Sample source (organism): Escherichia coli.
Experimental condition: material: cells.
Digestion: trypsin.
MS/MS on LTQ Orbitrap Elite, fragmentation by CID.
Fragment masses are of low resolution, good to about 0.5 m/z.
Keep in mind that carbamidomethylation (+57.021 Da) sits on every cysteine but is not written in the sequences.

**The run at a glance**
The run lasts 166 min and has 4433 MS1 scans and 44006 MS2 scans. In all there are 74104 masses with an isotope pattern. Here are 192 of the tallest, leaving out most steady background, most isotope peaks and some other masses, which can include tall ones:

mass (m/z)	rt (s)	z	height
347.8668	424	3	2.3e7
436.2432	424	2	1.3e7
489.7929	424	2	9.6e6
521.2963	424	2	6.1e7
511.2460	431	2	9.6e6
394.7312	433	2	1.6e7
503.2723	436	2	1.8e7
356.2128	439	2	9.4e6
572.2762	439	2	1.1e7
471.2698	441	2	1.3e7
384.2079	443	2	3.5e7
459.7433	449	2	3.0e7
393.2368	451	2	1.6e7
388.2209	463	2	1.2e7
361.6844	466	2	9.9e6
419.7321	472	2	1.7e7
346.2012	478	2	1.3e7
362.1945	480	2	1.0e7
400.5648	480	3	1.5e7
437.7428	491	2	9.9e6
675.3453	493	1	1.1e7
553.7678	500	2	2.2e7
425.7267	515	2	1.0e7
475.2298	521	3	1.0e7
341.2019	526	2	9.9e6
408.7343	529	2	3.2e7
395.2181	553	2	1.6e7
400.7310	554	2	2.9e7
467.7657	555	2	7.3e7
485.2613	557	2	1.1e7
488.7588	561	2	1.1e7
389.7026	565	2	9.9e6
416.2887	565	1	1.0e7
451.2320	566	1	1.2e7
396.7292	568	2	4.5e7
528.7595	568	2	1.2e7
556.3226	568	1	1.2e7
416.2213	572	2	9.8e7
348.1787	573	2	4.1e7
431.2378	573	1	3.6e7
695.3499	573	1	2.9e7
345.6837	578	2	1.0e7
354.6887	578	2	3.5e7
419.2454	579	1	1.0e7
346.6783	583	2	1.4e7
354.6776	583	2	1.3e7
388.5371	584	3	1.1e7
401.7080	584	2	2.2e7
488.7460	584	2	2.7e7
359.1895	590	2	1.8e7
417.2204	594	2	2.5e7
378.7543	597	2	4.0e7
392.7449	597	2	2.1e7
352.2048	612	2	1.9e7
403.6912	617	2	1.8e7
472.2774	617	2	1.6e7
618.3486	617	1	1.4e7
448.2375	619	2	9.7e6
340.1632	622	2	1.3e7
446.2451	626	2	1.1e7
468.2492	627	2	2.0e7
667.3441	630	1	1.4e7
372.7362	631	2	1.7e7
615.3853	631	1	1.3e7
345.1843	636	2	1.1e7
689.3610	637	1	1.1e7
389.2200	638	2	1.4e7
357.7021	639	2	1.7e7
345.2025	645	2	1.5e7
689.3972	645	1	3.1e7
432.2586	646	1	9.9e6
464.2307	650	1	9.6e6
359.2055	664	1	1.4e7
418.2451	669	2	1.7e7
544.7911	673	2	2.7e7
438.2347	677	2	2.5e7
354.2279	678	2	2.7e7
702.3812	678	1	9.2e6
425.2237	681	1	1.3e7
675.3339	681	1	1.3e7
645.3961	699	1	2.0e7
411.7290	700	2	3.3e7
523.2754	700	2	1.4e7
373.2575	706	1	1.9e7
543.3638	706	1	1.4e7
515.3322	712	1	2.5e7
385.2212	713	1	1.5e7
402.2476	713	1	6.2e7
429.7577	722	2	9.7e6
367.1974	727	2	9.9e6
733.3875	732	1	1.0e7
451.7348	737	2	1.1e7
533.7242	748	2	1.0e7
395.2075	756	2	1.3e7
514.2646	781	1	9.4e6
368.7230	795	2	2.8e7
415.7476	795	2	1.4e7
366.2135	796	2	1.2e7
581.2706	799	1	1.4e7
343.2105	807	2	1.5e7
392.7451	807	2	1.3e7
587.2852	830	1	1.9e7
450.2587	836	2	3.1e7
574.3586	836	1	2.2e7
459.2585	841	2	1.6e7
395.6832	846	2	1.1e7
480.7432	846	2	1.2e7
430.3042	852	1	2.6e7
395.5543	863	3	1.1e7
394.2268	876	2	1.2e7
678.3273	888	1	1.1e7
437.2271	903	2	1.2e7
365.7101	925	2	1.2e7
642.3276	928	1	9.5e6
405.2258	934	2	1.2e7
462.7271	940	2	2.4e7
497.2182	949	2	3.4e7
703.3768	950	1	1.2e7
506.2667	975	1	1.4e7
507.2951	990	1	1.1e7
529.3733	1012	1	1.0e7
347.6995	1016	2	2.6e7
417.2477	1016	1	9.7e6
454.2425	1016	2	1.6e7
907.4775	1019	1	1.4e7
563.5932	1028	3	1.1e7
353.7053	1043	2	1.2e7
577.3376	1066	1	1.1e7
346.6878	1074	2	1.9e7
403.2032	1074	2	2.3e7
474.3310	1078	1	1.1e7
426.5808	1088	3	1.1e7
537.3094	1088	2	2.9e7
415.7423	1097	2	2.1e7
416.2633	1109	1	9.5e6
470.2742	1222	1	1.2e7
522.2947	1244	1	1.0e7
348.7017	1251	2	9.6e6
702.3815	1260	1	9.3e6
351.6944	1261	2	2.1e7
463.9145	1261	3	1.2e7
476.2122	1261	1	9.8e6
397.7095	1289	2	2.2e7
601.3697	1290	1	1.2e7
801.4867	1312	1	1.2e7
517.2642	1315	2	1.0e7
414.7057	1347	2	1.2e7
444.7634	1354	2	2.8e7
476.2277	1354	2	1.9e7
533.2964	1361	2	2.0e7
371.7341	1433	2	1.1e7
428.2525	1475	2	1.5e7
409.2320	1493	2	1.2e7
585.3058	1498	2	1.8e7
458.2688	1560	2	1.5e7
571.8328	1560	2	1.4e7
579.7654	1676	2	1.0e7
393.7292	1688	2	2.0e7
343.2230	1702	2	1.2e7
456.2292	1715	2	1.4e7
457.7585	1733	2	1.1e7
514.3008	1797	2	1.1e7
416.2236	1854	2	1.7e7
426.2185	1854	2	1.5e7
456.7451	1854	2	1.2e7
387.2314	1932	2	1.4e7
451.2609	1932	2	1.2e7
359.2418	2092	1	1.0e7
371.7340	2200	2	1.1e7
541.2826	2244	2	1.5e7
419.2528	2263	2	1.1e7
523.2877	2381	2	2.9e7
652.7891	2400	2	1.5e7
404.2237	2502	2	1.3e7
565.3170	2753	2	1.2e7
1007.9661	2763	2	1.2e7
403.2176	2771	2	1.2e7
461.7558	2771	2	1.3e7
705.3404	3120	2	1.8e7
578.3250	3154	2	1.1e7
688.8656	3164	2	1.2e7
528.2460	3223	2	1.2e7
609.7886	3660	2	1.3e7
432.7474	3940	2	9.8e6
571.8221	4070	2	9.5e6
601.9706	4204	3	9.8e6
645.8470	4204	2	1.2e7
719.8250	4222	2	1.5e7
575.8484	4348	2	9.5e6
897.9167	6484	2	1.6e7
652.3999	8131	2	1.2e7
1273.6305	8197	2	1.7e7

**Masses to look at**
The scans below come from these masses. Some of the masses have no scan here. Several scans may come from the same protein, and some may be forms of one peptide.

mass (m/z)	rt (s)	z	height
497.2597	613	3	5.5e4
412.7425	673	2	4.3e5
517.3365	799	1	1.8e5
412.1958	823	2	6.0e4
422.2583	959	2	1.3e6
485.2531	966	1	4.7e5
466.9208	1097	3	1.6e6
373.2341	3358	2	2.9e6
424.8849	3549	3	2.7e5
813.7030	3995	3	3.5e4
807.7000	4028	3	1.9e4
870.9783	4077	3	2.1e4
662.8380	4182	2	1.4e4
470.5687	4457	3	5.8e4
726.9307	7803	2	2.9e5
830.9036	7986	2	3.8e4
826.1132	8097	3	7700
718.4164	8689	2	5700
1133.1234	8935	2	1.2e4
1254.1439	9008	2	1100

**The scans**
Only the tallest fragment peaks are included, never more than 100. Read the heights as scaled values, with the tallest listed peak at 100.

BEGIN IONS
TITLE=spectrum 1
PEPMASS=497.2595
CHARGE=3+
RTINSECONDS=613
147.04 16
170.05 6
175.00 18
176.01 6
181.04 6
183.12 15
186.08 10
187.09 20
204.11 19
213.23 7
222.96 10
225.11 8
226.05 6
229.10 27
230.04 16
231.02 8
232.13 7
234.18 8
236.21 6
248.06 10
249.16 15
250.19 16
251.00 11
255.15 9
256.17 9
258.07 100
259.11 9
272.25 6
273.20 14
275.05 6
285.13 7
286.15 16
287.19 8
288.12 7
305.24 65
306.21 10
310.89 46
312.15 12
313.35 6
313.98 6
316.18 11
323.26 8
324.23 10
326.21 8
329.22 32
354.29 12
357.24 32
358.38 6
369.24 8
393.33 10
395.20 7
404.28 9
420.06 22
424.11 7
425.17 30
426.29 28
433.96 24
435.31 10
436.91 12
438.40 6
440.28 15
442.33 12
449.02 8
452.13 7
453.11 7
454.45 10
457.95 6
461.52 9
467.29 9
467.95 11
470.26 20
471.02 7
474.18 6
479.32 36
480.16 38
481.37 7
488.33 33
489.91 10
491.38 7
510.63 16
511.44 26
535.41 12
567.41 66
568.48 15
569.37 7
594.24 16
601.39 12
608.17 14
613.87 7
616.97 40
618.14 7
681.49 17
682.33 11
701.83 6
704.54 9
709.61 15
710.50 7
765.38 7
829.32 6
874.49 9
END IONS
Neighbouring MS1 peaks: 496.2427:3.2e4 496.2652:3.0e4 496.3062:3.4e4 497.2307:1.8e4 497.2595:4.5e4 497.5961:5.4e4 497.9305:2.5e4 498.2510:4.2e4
Peptide: AGEVLSNRKDDSAK (confident)
From: NADH-quinone oxidoreductase subunit J (nuoJ, P0AFE2)
Peaks accounted for: 147.04 = y1 | 258.07 = b3 | 305.24 = y3 | 357.24 = b4 | 358.38 = b4+i | 420.06 = y4 | 467.29 = y8²⁺ | 470.26 = b5 | 535.41 = y5 | 567.41 = y10²⁺ | 616.97 = y11²⁺ | 681.49 = y12²⁺

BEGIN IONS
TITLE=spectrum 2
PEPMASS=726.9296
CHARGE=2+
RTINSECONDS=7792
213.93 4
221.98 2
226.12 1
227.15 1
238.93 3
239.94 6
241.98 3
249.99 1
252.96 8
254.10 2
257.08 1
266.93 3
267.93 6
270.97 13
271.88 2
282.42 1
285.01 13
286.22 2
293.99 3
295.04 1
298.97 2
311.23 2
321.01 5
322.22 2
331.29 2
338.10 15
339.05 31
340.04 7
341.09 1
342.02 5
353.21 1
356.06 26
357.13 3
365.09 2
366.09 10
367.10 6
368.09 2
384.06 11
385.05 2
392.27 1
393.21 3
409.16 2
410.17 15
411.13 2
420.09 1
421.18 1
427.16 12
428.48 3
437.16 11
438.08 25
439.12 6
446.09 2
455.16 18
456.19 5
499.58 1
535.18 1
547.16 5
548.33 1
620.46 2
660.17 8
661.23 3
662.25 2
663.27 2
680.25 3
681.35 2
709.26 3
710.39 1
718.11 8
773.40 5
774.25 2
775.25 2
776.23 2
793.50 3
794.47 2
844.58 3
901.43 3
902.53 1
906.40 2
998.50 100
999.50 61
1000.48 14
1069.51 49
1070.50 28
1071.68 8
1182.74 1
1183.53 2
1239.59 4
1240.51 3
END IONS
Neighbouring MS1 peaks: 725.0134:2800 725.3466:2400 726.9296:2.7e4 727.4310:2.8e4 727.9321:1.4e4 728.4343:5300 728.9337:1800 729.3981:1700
Peptide: VNGIAPGAILTDALK (confident)
From: 7alpha-hydroxysteroid dehydrogenase (hdhA, P0AET9)
Peaks accounted for: 213.93 = b2 | 241.98 = y2-H2O | 252.96 = b3-H2O | 270.97 = b3 | 356.06 = a4 | 366.09 = b4-H2O | 384.06 = b4 | 385.05 = b4+i | 427.16 = a5 | 437.16 = b5-H2O | 438.08 = b5-NH3 | 439.12 = b5-NH3+i | 455.16 = b5 | 456.19 = b5+i | 547.16 = y5 | 548.33 = y5+i | 660.17 = y6 | 661.23 = y6+i | 680.25 = b8 | 718.11 = parent-H2O²⁺ | 773.40 = y7 | 774.25 = y7+i | 901.43 = y9 | 902.53 = y9+i | 906.40 = b10 | 998.50 = y10 | 999.50 = y10+i | 1069.51 = y11 | 1070.50 = y11+i | 1239.59 = y13 | 1240.51 = y13+i

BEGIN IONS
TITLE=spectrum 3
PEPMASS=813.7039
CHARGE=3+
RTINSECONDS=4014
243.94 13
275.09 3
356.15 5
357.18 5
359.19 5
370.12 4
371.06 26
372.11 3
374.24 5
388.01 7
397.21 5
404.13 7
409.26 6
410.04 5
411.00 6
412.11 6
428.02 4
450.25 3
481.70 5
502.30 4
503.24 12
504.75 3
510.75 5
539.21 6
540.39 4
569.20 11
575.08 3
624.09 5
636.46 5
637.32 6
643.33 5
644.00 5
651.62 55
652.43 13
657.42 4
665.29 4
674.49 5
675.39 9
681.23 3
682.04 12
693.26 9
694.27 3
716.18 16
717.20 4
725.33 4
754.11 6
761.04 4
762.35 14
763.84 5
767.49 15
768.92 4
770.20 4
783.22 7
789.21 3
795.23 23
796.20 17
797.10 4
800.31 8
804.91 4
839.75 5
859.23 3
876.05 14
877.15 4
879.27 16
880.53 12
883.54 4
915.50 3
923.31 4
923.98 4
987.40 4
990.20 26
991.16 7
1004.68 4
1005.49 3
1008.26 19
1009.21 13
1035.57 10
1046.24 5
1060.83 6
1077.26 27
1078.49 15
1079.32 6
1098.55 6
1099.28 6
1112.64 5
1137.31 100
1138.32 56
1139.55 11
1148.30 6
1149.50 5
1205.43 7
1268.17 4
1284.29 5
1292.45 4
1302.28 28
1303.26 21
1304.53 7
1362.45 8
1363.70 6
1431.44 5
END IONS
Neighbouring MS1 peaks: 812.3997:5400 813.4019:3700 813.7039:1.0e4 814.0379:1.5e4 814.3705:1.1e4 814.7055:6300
Peptide: DVRPPAGWEEPGASNNSGDN[Deamidated]GSPK (probable)
From: ATP-dependent zinc metalloprotease FtsH (ftsH, P0AAI3)
Peaks accounted for: 243.94 = y2 | 371.06 = b3 | 372.11 = b3+i | 388.01 = y4 | 503.24 = y5 | 569.20 = b10²⁺ | 651.62 = y14²⁺ | 682.04 = b13²⁺ | 693.26 = b7 | 694.27 = b7+i | 716.18 = y15²⁺ or b14-H2O²⁺ | 725.33 = b14²⁺ | 876.05 = y9 | 877.15 = y9+i | 879.27 = b8 | 990.20 = y10 | 991.16 = y10+i | 1008.26 = b9 | 1009.21 = b9+i | 1077.26 = y11 | 1137.31 = b10 | 1138.32 = b10+i | 1148.30 = y12 | 1205.43 = y13 | 1302.28 = y14 | 1303.26 = y14+i | 1362.45 = b13

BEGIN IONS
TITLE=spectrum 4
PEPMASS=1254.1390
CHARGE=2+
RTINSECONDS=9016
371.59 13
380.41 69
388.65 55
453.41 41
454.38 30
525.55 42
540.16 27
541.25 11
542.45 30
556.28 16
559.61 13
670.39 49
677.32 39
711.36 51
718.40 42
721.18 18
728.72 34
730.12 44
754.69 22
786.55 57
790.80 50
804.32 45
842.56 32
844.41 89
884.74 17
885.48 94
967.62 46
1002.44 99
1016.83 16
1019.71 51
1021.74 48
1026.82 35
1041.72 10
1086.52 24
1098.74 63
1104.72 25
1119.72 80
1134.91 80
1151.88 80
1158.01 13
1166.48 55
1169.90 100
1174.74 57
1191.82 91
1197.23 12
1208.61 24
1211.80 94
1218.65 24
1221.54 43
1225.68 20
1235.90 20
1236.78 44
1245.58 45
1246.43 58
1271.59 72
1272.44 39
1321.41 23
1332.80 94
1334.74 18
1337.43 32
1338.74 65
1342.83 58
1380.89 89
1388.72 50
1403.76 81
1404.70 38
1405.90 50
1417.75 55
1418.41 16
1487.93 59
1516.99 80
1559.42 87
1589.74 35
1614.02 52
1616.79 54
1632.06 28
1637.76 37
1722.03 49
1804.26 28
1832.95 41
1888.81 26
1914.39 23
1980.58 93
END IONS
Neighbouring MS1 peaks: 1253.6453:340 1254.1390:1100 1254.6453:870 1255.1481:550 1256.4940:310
Peptide: LFDWGGAENLAYATLVDEGIPVR via the M+1 peak (likely); or LFDWGGAEN[Deamidated]LAYATLVDEGIPVR (unlikely)
From: 2-oxoglutarate dehydrogenase E1 component (sucA, P0AFG5)
Peaks accounted for, assuming the first: 371.59 = y3 | 670.39 = y6 | 884.74 = y8 | 1086.52 = b10-NH3 | 1098.74 = y10 | 1169.90 = y11 | 1174.74 = b11 | 1197.23 = y22²⁺ | 1245.58 = parent-NH3²⁺ | 1332.80 = y12 | 1403.76 = y13 | 1404.70 = y13+i | 1516.99 = y14 | 1722.03 = b16

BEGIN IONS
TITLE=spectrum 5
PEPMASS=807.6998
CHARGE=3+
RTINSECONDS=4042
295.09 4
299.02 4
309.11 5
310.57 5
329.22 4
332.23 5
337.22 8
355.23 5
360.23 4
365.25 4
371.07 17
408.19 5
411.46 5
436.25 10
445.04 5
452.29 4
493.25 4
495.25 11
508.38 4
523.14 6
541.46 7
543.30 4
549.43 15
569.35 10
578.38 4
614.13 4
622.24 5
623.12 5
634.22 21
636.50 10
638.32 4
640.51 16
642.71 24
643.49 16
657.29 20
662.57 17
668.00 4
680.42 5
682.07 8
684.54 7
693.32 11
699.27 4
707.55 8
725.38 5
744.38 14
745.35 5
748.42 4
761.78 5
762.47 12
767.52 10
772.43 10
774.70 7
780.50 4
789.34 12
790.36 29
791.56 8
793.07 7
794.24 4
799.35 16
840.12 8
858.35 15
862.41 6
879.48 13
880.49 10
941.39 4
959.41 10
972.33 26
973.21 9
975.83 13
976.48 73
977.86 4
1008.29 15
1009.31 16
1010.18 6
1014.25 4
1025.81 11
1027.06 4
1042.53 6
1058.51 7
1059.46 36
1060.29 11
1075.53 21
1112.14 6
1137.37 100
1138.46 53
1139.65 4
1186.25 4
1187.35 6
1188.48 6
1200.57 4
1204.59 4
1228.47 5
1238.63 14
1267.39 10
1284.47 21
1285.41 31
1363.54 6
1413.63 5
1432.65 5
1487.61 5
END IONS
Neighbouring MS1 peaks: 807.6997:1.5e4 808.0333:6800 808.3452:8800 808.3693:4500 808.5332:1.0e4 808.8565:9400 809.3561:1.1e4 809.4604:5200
Peptide: no confident match

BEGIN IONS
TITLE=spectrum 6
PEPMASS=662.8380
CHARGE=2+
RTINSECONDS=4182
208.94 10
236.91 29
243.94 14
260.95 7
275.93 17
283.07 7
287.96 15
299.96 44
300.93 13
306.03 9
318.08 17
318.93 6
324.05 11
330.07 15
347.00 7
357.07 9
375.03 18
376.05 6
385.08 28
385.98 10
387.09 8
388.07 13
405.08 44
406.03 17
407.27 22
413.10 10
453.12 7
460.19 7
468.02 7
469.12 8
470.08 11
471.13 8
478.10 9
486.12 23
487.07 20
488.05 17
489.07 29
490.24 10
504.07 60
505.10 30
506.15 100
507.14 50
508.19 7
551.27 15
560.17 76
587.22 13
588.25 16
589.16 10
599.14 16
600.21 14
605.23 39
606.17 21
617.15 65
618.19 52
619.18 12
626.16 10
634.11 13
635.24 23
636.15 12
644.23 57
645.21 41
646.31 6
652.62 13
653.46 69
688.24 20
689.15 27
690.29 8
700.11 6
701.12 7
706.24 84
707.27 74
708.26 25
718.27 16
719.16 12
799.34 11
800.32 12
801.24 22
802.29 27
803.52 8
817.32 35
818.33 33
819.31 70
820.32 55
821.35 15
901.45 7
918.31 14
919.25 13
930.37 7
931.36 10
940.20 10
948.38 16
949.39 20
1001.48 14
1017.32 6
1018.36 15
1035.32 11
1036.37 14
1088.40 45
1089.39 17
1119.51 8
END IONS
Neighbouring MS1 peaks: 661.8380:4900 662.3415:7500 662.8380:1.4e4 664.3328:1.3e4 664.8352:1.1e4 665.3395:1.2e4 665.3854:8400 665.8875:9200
Peptide: none found

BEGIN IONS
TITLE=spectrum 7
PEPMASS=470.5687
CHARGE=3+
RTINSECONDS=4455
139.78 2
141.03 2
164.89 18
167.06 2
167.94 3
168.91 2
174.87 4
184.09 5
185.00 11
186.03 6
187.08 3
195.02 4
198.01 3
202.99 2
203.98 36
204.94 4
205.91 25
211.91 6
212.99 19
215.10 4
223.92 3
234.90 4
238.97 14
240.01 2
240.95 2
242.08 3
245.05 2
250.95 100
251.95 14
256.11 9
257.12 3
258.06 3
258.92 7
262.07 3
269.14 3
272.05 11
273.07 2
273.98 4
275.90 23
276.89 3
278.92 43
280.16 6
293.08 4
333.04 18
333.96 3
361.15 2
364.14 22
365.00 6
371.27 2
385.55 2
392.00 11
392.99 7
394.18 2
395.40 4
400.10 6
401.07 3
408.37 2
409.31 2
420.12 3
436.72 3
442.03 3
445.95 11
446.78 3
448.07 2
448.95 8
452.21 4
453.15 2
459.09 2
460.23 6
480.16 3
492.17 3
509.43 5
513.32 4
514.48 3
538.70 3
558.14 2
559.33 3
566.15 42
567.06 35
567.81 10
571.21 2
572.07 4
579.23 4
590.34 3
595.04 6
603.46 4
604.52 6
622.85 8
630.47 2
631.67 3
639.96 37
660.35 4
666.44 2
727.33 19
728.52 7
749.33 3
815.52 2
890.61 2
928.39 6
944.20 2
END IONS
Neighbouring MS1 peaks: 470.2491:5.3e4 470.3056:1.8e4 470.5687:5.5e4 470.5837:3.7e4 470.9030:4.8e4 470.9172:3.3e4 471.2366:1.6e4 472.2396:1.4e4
Peptide: MFNSDNLRLDGK (confident)
From: 7alpha-hydroxysteroid dehydrogenase (hdhA, P0AET9)
Peaks accounted for: 203.98 = y2 | 250.95 = a2 | 278.92 = b2 | 480.16 = b4 | 566.15 = y10²⁺ | 639.96 = y11²⁺

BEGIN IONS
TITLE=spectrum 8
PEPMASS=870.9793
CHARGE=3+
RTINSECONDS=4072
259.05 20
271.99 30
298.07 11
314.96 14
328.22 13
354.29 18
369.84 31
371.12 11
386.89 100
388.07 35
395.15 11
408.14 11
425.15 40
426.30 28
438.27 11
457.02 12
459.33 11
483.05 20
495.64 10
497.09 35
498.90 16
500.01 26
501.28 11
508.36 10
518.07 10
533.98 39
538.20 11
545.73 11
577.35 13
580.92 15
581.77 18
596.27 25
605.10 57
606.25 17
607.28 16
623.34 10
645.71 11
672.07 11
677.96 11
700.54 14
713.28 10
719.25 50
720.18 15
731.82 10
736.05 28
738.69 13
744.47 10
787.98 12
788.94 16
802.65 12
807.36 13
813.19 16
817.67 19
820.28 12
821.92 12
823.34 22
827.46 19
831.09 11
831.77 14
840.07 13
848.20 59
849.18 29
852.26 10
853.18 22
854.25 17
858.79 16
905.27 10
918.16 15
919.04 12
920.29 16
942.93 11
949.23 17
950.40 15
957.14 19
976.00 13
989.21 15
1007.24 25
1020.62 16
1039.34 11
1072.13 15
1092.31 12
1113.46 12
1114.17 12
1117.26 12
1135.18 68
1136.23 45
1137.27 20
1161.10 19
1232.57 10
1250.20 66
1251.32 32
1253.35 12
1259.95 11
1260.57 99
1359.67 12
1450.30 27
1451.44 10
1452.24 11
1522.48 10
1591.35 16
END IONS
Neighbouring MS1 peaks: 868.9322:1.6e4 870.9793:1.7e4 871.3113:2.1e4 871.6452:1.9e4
Peptide: RDDFANETADDAEAGDSEEEEEE, carrying a potassium ion in place of a proton (+37.956 Da) at an undetermined site (probable)
From: Small ribosomal subunit protein bS6 (rpsF, P02358)
Peaks accounted for: 271.99 = b2 | 369.84 = b3-NH3 | 386.89 = b3 | 388.07 = b3+i | 425.15 = b7²⁺ | 533.98 = b4 | 605.10 = b5 | 606.25 = b5+i | 719.25 = b6 | 720.18 = b6+i | 831.09 = y6 | 848.20 = b7 | 849.18 = b7+i | 918.16 = y7 | 949.23 = b8 | 1117.26 = b10-H2O | 1135.18 = b10 | 1136.23 = b10+i | 1161.10 = y10 | 1232.57 = b22²⁺ | 1250.20 = b11 | 1251.32 = b11+i | 1450.30 = b13 | 1451.44 = b13+i | 1591.35 = y14

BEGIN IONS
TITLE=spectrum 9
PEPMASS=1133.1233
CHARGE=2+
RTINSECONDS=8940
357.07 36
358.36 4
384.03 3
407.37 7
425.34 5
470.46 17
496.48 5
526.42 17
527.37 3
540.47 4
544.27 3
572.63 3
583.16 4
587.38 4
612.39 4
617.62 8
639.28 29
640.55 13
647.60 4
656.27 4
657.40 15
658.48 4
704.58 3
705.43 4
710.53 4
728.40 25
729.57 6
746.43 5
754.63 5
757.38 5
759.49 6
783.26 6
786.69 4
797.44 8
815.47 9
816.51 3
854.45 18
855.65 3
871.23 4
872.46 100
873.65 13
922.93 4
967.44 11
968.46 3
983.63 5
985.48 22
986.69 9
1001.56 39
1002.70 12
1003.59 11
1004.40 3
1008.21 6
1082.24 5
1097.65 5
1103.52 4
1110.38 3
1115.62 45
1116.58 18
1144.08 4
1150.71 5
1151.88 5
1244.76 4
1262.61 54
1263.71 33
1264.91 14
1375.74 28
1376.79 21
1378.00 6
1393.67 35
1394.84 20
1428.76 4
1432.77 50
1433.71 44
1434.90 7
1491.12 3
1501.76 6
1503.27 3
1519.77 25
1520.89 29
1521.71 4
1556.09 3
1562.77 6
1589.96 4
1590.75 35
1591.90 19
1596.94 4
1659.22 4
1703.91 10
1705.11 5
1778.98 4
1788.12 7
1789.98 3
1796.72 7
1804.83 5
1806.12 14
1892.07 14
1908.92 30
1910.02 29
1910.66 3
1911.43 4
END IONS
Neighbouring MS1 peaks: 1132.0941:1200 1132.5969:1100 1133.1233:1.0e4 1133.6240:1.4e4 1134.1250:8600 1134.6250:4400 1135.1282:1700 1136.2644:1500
Peptide: SYPITIASGLFNEPASFLPLK (confident)
From: 3-dehydroquinate synthase (aroB, Q8X824)
Peaks accounted for: 357.07 = y3 | 470.46 = y4 | 544.27 = b5-H2O | 657.40 = b6-H2O | 658.48 = b6-H2O+i | 728.40 = b7-H2O | 729.57 = b7-H2O+i | 746.43 = b7 | 757.38 = y7-H2O | 815.47 = b8-H2O | 816.51 = b8-H2O+i | 854.45 = y8-H2O | 855.65 = y8-H2O+i | 872.46 = y8 | 873.65 = y8+i | 985.48 = b10-H2O | 1001.56 = y9 | 1002.70 = y9+i | 1008.21 = y19²⁺ | 1097.65 = y10-H2O | 1115.62 = y10 | 1116.58 = y10+i | 1150.71 = b11 | 1262.61 = y11 | 1263.71 = y11+i | 1375.74 = y12 | 1376.79 = y12+i | 1393.67 = b13 | 1394.84 = b13+i | 1432.77 = y13 | 1433.71 = y13+i | 1501.76 = y14-H2O | 1519.77 = y14 | 1520.89 = y14+i | 1590.75 = y15 | 1591.90 = y15+i | 1703.91 = y16 | 1705.11 = y16+i | 1778.98 = b17-NH3 | 1908.92 = b18 | 1910.02 = b18+i

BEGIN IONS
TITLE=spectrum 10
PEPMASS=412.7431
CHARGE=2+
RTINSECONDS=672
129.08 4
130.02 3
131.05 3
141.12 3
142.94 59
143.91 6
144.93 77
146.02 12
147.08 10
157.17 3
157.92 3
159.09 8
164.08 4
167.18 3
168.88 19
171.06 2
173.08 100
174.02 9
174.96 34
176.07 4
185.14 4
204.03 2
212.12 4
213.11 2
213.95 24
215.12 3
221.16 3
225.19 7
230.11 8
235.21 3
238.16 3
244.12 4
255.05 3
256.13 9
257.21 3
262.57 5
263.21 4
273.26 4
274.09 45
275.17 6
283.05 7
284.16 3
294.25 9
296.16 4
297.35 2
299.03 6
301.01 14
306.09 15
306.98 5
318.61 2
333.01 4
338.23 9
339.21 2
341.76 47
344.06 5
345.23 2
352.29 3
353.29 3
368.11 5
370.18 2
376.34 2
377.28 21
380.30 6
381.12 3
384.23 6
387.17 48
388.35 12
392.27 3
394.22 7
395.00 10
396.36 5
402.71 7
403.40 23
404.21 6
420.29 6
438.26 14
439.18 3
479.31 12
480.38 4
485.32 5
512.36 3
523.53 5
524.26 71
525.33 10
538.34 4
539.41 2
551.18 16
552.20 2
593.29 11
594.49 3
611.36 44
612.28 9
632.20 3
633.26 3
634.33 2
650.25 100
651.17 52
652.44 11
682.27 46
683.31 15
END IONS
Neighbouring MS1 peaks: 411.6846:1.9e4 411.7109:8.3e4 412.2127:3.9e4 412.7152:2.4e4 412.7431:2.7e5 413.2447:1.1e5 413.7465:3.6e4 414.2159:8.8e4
Peptide: AAASHLVR (confident)
From: 7alpha-hydroxysteroid dehydrogenase (hdhA, P0AET9)
Peaks accounted for: 142.94 = b2 | 174.96 = y1 | 213.95 = b3 | 256.13 = y2-H2O | 274.09 = y2 | 283.05 = b4-H2O | 301.01 = b4 | 306.09 = y5²⁺ | 341.76 = y6²⁺ | 370.18 = y3-NH3 | 377.28 = y7²⁺ | 387.17 = y3 | 388.35 = y3+i | 524.26 = y4 | 525.33 = y4+i | 551.18 = b6 | 552.20 = b6+i | 593.29 = y5-H2O | 594.49 = y5-H2O+i | 611.36 = y5 | 612.28 = y5+i | 632.20 = b7-H2O | 650.25 = b7 | 651.17 = b7+i | 682.27 = y6 | 683.31 = y6+i

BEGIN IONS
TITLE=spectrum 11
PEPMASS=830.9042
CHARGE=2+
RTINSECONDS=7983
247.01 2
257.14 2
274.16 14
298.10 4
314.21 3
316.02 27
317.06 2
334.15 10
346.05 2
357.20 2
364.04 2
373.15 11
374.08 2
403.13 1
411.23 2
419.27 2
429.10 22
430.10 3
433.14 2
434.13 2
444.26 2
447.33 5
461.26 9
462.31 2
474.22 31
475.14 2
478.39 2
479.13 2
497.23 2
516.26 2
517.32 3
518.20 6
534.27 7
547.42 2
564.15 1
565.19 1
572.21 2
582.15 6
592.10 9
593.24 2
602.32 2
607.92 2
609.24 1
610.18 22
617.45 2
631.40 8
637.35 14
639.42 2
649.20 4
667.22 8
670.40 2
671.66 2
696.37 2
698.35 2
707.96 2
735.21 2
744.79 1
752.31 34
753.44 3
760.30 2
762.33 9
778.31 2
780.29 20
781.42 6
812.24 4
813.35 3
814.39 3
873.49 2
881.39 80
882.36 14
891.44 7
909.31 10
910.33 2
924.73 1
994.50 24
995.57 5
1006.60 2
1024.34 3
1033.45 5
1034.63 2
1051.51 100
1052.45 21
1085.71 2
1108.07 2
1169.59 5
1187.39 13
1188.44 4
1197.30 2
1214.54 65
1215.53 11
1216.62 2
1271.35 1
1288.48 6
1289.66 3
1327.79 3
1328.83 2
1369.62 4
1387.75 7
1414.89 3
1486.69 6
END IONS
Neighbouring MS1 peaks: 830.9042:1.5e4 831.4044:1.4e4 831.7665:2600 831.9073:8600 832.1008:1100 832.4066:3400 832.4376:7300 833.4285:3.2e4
Peptide: DMSLYGLEDYTVVR (confident)
From: Gamma-aminobutyraldehyde dehydrogenase (patD, P77674)
Peaks accounted for: 247.01 = b2 | 257.14 = y2-NH3 | 274.16 = y2 | 316.02 = b3-H2O | 334.15 = b3 | 373.15 = y3 | 374.08 = y3+i | 419.27 = a4 | 429.10 = b4-H2O | 474.22 = y4 | 475.14 = y4+i | 582.15 = a5 | 592.10 = b5-H2O | 593.24 = b5-H2O+i | 607.92 = y10²⁺ | 610.18 = b5 | 637.35 = y5 | 649.20 = b6-H2O | 667.22 = b6 | 752.31 = y6 | 753.44 = y6+i | 762.33 = b7-H2O | 780.29 = b7 | 781.42 = b7+i | 881.39 = y7 | 882.36 = y7+i | 891.44 = b8-H2O | 909.31 = b8 | 910.33 = b8+i | 994.50 = y8 | 995.57 = y8+i | 1024.34 = b9 | 1033.45 = y9-H2O | 1034.63 = y9-H2O+i | 1051.51 = y9 | 1052.45 = y9+i | 1187.39 = b10 | 1188.44 = b10+i | 1214.54 = y10 | 1215.53 = y10+i | 1288.48 = b11 | 1289.66 = b11+i | 1369.62 = b12-H2O | 1486.69 = b13

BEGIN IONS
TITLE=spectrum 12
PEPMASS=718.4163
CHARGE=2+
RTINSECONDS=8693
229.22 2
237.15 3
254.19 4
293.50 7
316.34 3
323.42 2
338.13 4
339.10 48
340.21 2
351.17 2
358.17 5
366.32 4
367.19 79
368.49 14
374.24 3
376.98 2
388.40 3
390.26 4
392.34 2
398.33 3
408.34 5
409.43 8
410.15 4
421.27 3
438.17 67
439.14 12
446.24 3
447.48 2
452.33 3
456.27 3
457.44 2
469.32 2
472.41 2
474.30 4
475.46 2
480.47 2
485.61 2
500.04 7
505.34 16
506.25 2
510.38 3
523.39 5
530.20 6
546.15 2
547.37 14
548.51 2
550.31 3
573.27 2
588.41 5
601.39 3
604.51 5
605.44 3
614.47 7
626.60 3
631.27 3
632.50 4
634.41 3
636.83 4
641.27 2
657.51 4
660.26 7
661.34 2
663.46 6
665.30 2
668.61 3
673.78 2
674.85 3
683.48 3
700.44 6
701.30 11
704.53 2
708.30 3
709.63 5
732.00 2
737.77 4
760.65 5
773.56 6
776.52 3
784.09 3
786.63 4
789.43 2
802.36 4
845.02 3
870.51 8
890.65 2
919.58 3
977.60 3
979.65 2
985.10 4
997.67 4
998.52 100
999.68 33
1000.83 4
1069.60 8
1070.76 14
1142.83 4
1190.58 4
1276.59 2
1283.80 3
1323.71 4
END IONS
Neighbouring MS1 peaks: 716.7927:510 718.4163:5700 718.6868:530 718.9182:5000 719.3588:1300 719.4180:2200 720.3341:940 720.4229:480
Against scan 2, this peptide measures about 17.03 Da lighter. Recurring here: that scan's y5, y7, y10 and y11. Moved by the same mass: scan 2's b3 to 254.19, b4 to 367.19, b5 to 438.17, b8 to 663.46.
Peptide: VN[Ammonia-loss]GIAPGAILTDALK (likely)
From: 7alpha-hydroxysteroid dehydrogenase (hdhA, P0AET9), if the peptide is right
Peaks accounted for: 237.15 = b3-NH3 | 254.19 = b3 | 339.10 = a4 | 367.19 = b4 | 410.15 = a5 | 421.27 = b5-NH3 | 438.17 = b5 | 439.14 = b5+i | 446.24 = y4 | 547.37 = y5 | 548.51 = y5+i | 663.46 = b8 | 773.56 = y7 | 776.52 = b9 | 998.52 = y10 | 999.68 = y10+i | 1069.60 = y11

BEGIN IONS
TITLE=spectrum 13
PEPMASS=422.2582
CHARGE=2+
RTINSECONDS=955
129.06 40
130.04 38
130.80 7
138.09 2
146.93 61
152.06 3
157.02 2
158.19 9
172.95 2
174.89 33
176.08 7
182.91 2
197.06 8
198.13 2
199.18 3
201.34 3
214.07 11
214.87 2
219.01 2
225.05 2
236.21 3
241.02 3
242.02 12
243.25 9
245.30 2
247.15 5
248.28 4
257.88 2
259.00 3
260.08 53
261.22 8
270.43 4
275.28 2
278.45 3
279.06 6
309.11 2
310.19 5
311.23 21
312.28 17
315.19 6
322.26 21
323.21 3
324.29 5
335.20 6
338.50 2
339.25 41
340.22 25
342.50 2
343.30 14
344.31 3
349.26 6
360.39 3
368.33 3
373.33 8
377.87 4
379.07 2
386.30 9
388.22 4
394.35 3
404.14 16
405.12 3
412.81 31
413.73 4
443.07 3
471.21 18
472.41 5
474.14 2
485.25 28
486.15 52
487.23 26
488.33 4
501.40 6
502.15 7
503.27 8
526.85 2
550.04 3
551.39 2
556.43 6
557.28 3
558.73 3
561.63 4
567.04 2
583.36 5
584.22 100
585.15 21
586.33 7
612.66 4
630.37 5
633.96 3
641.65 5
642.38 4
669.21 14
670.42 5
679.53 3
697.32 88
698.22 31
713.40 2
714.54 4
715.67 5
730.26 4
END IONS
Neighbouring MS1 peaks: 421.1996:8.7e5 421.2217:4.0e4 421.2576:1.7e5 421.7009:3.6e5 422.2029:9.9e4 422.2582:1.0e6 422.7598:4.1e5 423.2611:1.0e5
Peptide: GREQILK (probable)
From: ATP-dependent zinc metalloprotease FtsH (ftsH, P0AAI3)
Peaks accounted for: 129.06 = y1-H2O | 146.93 = y1 | 197.06 = b2-NH3 | 214.07 = b2 | 260.08 = y2 | 315.19 = a3 | 343.30 = b3 | 471.21 = b4 | 472.41 = b4+i | 584.22 = b5 | 585.15 = b5+i | 630.37 = y5 | 697.32 = b6 | 698.22 = b6+i

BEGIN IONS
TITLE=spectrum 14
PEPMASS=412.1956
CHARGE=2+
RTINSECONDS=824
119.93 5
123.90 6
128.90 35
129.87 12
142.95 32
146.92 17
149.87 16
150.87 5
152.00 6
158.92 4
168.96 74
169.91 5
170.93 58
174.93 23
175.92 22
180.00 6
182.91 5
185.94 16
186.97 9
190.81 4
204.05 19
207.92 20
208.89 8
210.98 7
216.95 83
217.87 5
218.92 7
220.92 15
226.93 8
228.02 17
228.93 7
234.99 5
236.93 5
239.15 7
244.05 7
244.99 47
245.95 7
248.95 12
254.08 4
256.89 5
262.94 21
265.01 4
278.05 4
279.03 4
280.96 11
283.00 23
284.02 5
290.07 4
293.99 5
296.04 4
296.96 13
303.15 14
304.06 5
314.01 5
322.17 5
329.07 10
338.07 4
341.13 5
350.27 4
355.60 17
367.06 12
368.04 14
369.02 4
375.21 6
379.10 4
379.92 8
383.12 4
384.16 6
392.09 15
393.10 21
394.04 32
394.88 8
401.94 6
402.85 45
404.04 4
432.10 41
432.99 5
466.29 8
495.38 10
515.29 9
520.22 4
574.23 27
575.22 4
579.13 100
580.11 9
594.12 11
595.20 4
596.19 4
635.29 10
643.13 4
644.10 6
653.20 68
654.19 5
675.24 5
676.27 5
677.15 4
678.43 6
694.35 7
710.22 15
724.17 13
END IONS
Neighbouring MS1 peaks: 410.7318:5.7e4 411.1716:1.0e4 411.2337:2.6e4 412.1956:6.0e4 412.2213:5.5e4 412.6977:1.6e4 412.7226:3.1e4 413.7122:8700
Peptide: IMM[Oxidation]GAER (confident)
From: ATP-dependent zinc metalloprotease FtsH (ftsH, P0AAI3)
Peaks accounted for: 174.93 = y1 | 216.95 = a2 | 226.93 = b2-H2O | 244.99 = b2 | 304.06 = y2 | 355.60 = y6²⁺ | 392.09 = b3 | 402.85 = parent-H2O²⁺ | 432.10 = y4 | 432.99 = y4+i | 520.22 = b5 | 579.13 = y5 | 580.11 = y5+i | 710.22 = y6

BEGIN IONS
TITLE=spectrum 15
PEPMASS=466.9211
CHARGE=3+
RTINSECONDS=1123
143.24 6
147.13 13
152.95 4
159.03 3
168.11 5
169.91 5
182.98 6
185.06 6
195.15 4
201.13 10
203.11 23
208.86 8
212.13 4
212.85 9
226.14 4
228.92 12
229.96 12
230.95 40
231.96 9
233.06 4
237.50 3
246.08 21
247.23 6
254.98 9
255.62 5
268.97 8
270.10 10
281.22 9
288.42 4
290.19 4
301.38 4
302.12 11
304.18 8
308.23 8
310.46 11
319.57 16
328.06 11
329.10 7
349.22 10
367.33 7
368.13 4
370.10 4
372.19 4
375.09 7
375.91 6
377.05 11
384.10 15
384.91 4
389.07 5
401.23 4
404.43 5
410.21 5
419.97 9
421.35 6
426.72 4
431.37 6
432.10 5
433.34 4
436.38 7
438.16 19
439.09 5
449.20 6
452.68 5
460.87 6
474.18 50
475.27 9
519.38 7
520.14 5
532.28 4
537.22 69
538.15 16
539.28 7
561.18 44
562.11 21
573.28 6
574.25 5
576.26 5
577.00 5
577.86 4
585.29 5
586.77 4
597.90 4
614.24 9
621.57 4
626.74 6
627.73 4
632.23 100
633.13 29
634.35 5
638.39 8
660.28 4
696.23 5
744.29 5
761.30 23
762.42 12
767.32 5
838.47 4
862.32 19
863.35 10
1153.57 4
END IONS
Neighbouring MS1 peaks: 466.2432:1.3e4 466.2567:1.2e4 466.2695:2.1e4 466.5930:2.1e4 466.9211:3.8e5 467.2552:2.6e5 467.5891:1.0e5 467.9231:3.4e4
Peptide: TKHAVTEASPMVK (confident)
From: Small ribosomal subunit protein bS6 (rpsF, P02358)
Peaks accounted for: 147.13 = y1 | 229.96 = b2 | 246.08 = y2 | 281.22 = y5²⁺ | 319.57 = b6²⁺ | 377.05 = y3 | 384.10 = b7²⁺ | 419.97 = b8²⁺ | 438.16 = b4 | 439.09 = b4+i | 474.18 = y4 | 475.27 = y4+i | 537.22 = b5 | 538.15 = b5+i | 561.18 = y5 | 562.11 = y5+i | 585.29 = y11²⁺ | 614.24 = y6-H2O | 626.74 = b12²⁺ | 632.23 = y6 | 633.13 = y6+i | 638.39 = b6 | 761.30 = y7 | 762.42 = y7+i | 767.32 = b7 | 838.47 = b8 | 862.32 = y8 | 863.35 = y8+i | 1153.57 = b11

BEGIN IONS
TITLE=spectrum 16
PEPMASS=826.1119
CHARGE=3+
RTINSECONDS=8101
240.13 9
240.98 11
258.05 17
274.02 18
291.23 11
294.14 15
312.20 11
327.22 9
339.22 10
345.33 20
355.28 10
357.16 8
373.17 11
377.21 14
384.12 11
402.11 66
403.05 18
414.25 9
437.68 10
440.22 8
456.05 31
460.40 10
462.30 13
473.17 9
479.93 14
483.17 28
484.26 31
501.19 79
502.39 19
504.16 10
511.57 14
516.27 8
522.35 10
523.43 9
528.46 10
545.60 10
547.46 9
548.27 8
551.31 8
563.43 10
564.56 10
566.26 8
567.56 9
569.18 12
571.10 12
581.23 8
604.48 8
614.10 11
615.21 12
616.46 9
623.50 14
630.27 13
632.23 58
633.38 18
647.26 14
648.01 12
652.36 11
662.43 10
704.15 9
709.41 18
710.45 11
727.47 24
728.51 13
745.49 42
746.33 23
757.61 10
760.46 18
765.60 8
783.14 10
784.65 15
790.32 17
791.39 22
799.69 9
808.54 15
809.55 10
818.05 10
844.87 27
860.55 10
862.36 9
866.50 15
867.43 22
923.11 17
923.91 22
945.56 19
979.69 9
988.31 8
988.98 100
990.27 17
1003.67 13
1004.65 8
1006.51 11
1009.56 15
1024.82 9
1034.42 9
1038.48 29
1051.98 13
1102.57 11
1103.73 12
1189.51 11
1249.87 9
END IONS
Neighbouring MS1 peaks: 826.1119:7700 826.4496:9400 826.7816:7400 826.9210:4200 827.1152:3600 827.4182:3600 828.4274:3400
Peptide: SGEQVMLVTNETLAPLYLDKVR (probable)
From: 3-dehydroquinate synthase (aroB, Q8X824)
Peaks accounted for: 274.02 = b3 or y2 | 384.12 = b4-H2O or y3-H2O | 402.11 = y3 or b4 | 483.17 = b5-H2O | 484.26 = b5-NH3 | 501.19 = b5 | 502.39 = b5+i | 604.48 = a6 | 615.21 = b6-NH3 | 630.27 = y5 | 632.23 = b6 | 633.38 = b6+i | 709.41 = y12²⁺ | 745.49 = b7 | 746.33 = b7+i | 866.50 = y15²⁺ | 923.11 = y16²⁺ | 923.91 = b17²⁺ | 945.56 = b9 | 988.98 = y17²⁺ | 1003.67 = y8 | 1004.65 = y8+i

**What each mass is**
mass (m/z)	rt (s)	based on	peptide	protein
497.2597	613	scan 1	AGEVLSNRKDDSAK	nuoJ
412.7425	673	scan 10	AAASHLVR	hdhA
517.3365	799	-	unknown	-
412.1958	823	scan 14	IMM[Oxidation]GAER	ftsH
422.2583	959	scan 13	GREQILK	ftsH
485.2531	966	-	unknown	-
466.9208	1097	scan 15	TKHAVTEASPMVK	rpsF
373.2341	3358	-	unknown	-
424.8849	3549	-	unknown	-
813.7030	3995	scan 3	DVRPPAGWEEPGASNNSGDN[Deamidated]GSPK	ftsH
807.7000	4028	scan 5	unknown	-
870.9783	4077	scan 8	RDDFANETADDAEAGDSEEEEEE + a potassium ion in place of a proton (+37.956 Da) (site open)	rpsF
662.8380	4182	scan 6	unknown	-
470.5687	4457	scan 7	MFNSDNLRLDGK	hdhA
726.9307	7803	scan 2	VNGIAPGAILTDALK	hdhA
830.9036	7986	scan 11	DMSLYGLEDYTVVR	patD
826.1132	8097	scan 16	SGEQVMLVTNETLAPLYLDKVR	aroB
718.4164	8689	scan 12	VN[Ammonia-loss]GIAPGAILTDALK (uncertain)	hdhA, if the peptide is right
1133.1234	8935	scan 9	SYPITIASGLFNEPASFLPLK	aroB
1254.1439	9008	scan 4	LFDWGGAENLAYATLVDEGIPVR via the M+1 peak (uncertain)	sucA

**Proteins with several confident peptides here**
- Scans 2, 7 and 10: 3 peptides of 7alpha-hydroxysteroid dehydrogenase (hdhA, P0AET9). These scans cover residues 1-12, 164-171 and 184-198 of its 255 residues. Scan 12 may belong here too.
- Scans 3, 13 and 14: 3 peptides of ATP-dependent zinc metalloprotease FtsH (ftsH, P0AAI3). These scans cover residues 326-332, 392-398 and 597-620 of its 644 residues.
- Scans 8 and 15: 2 peptides of Small ribosomal subunit protein bS6 (rpsF, P02358). These scans cover residues 92-104 and 113-135 of its 135 residues.
- Scans 9 and 16: 2 peptides of 3-dehydroquinate synthase (aroB, Q8X824). These scans cover residues 12-54 of its 362 residues.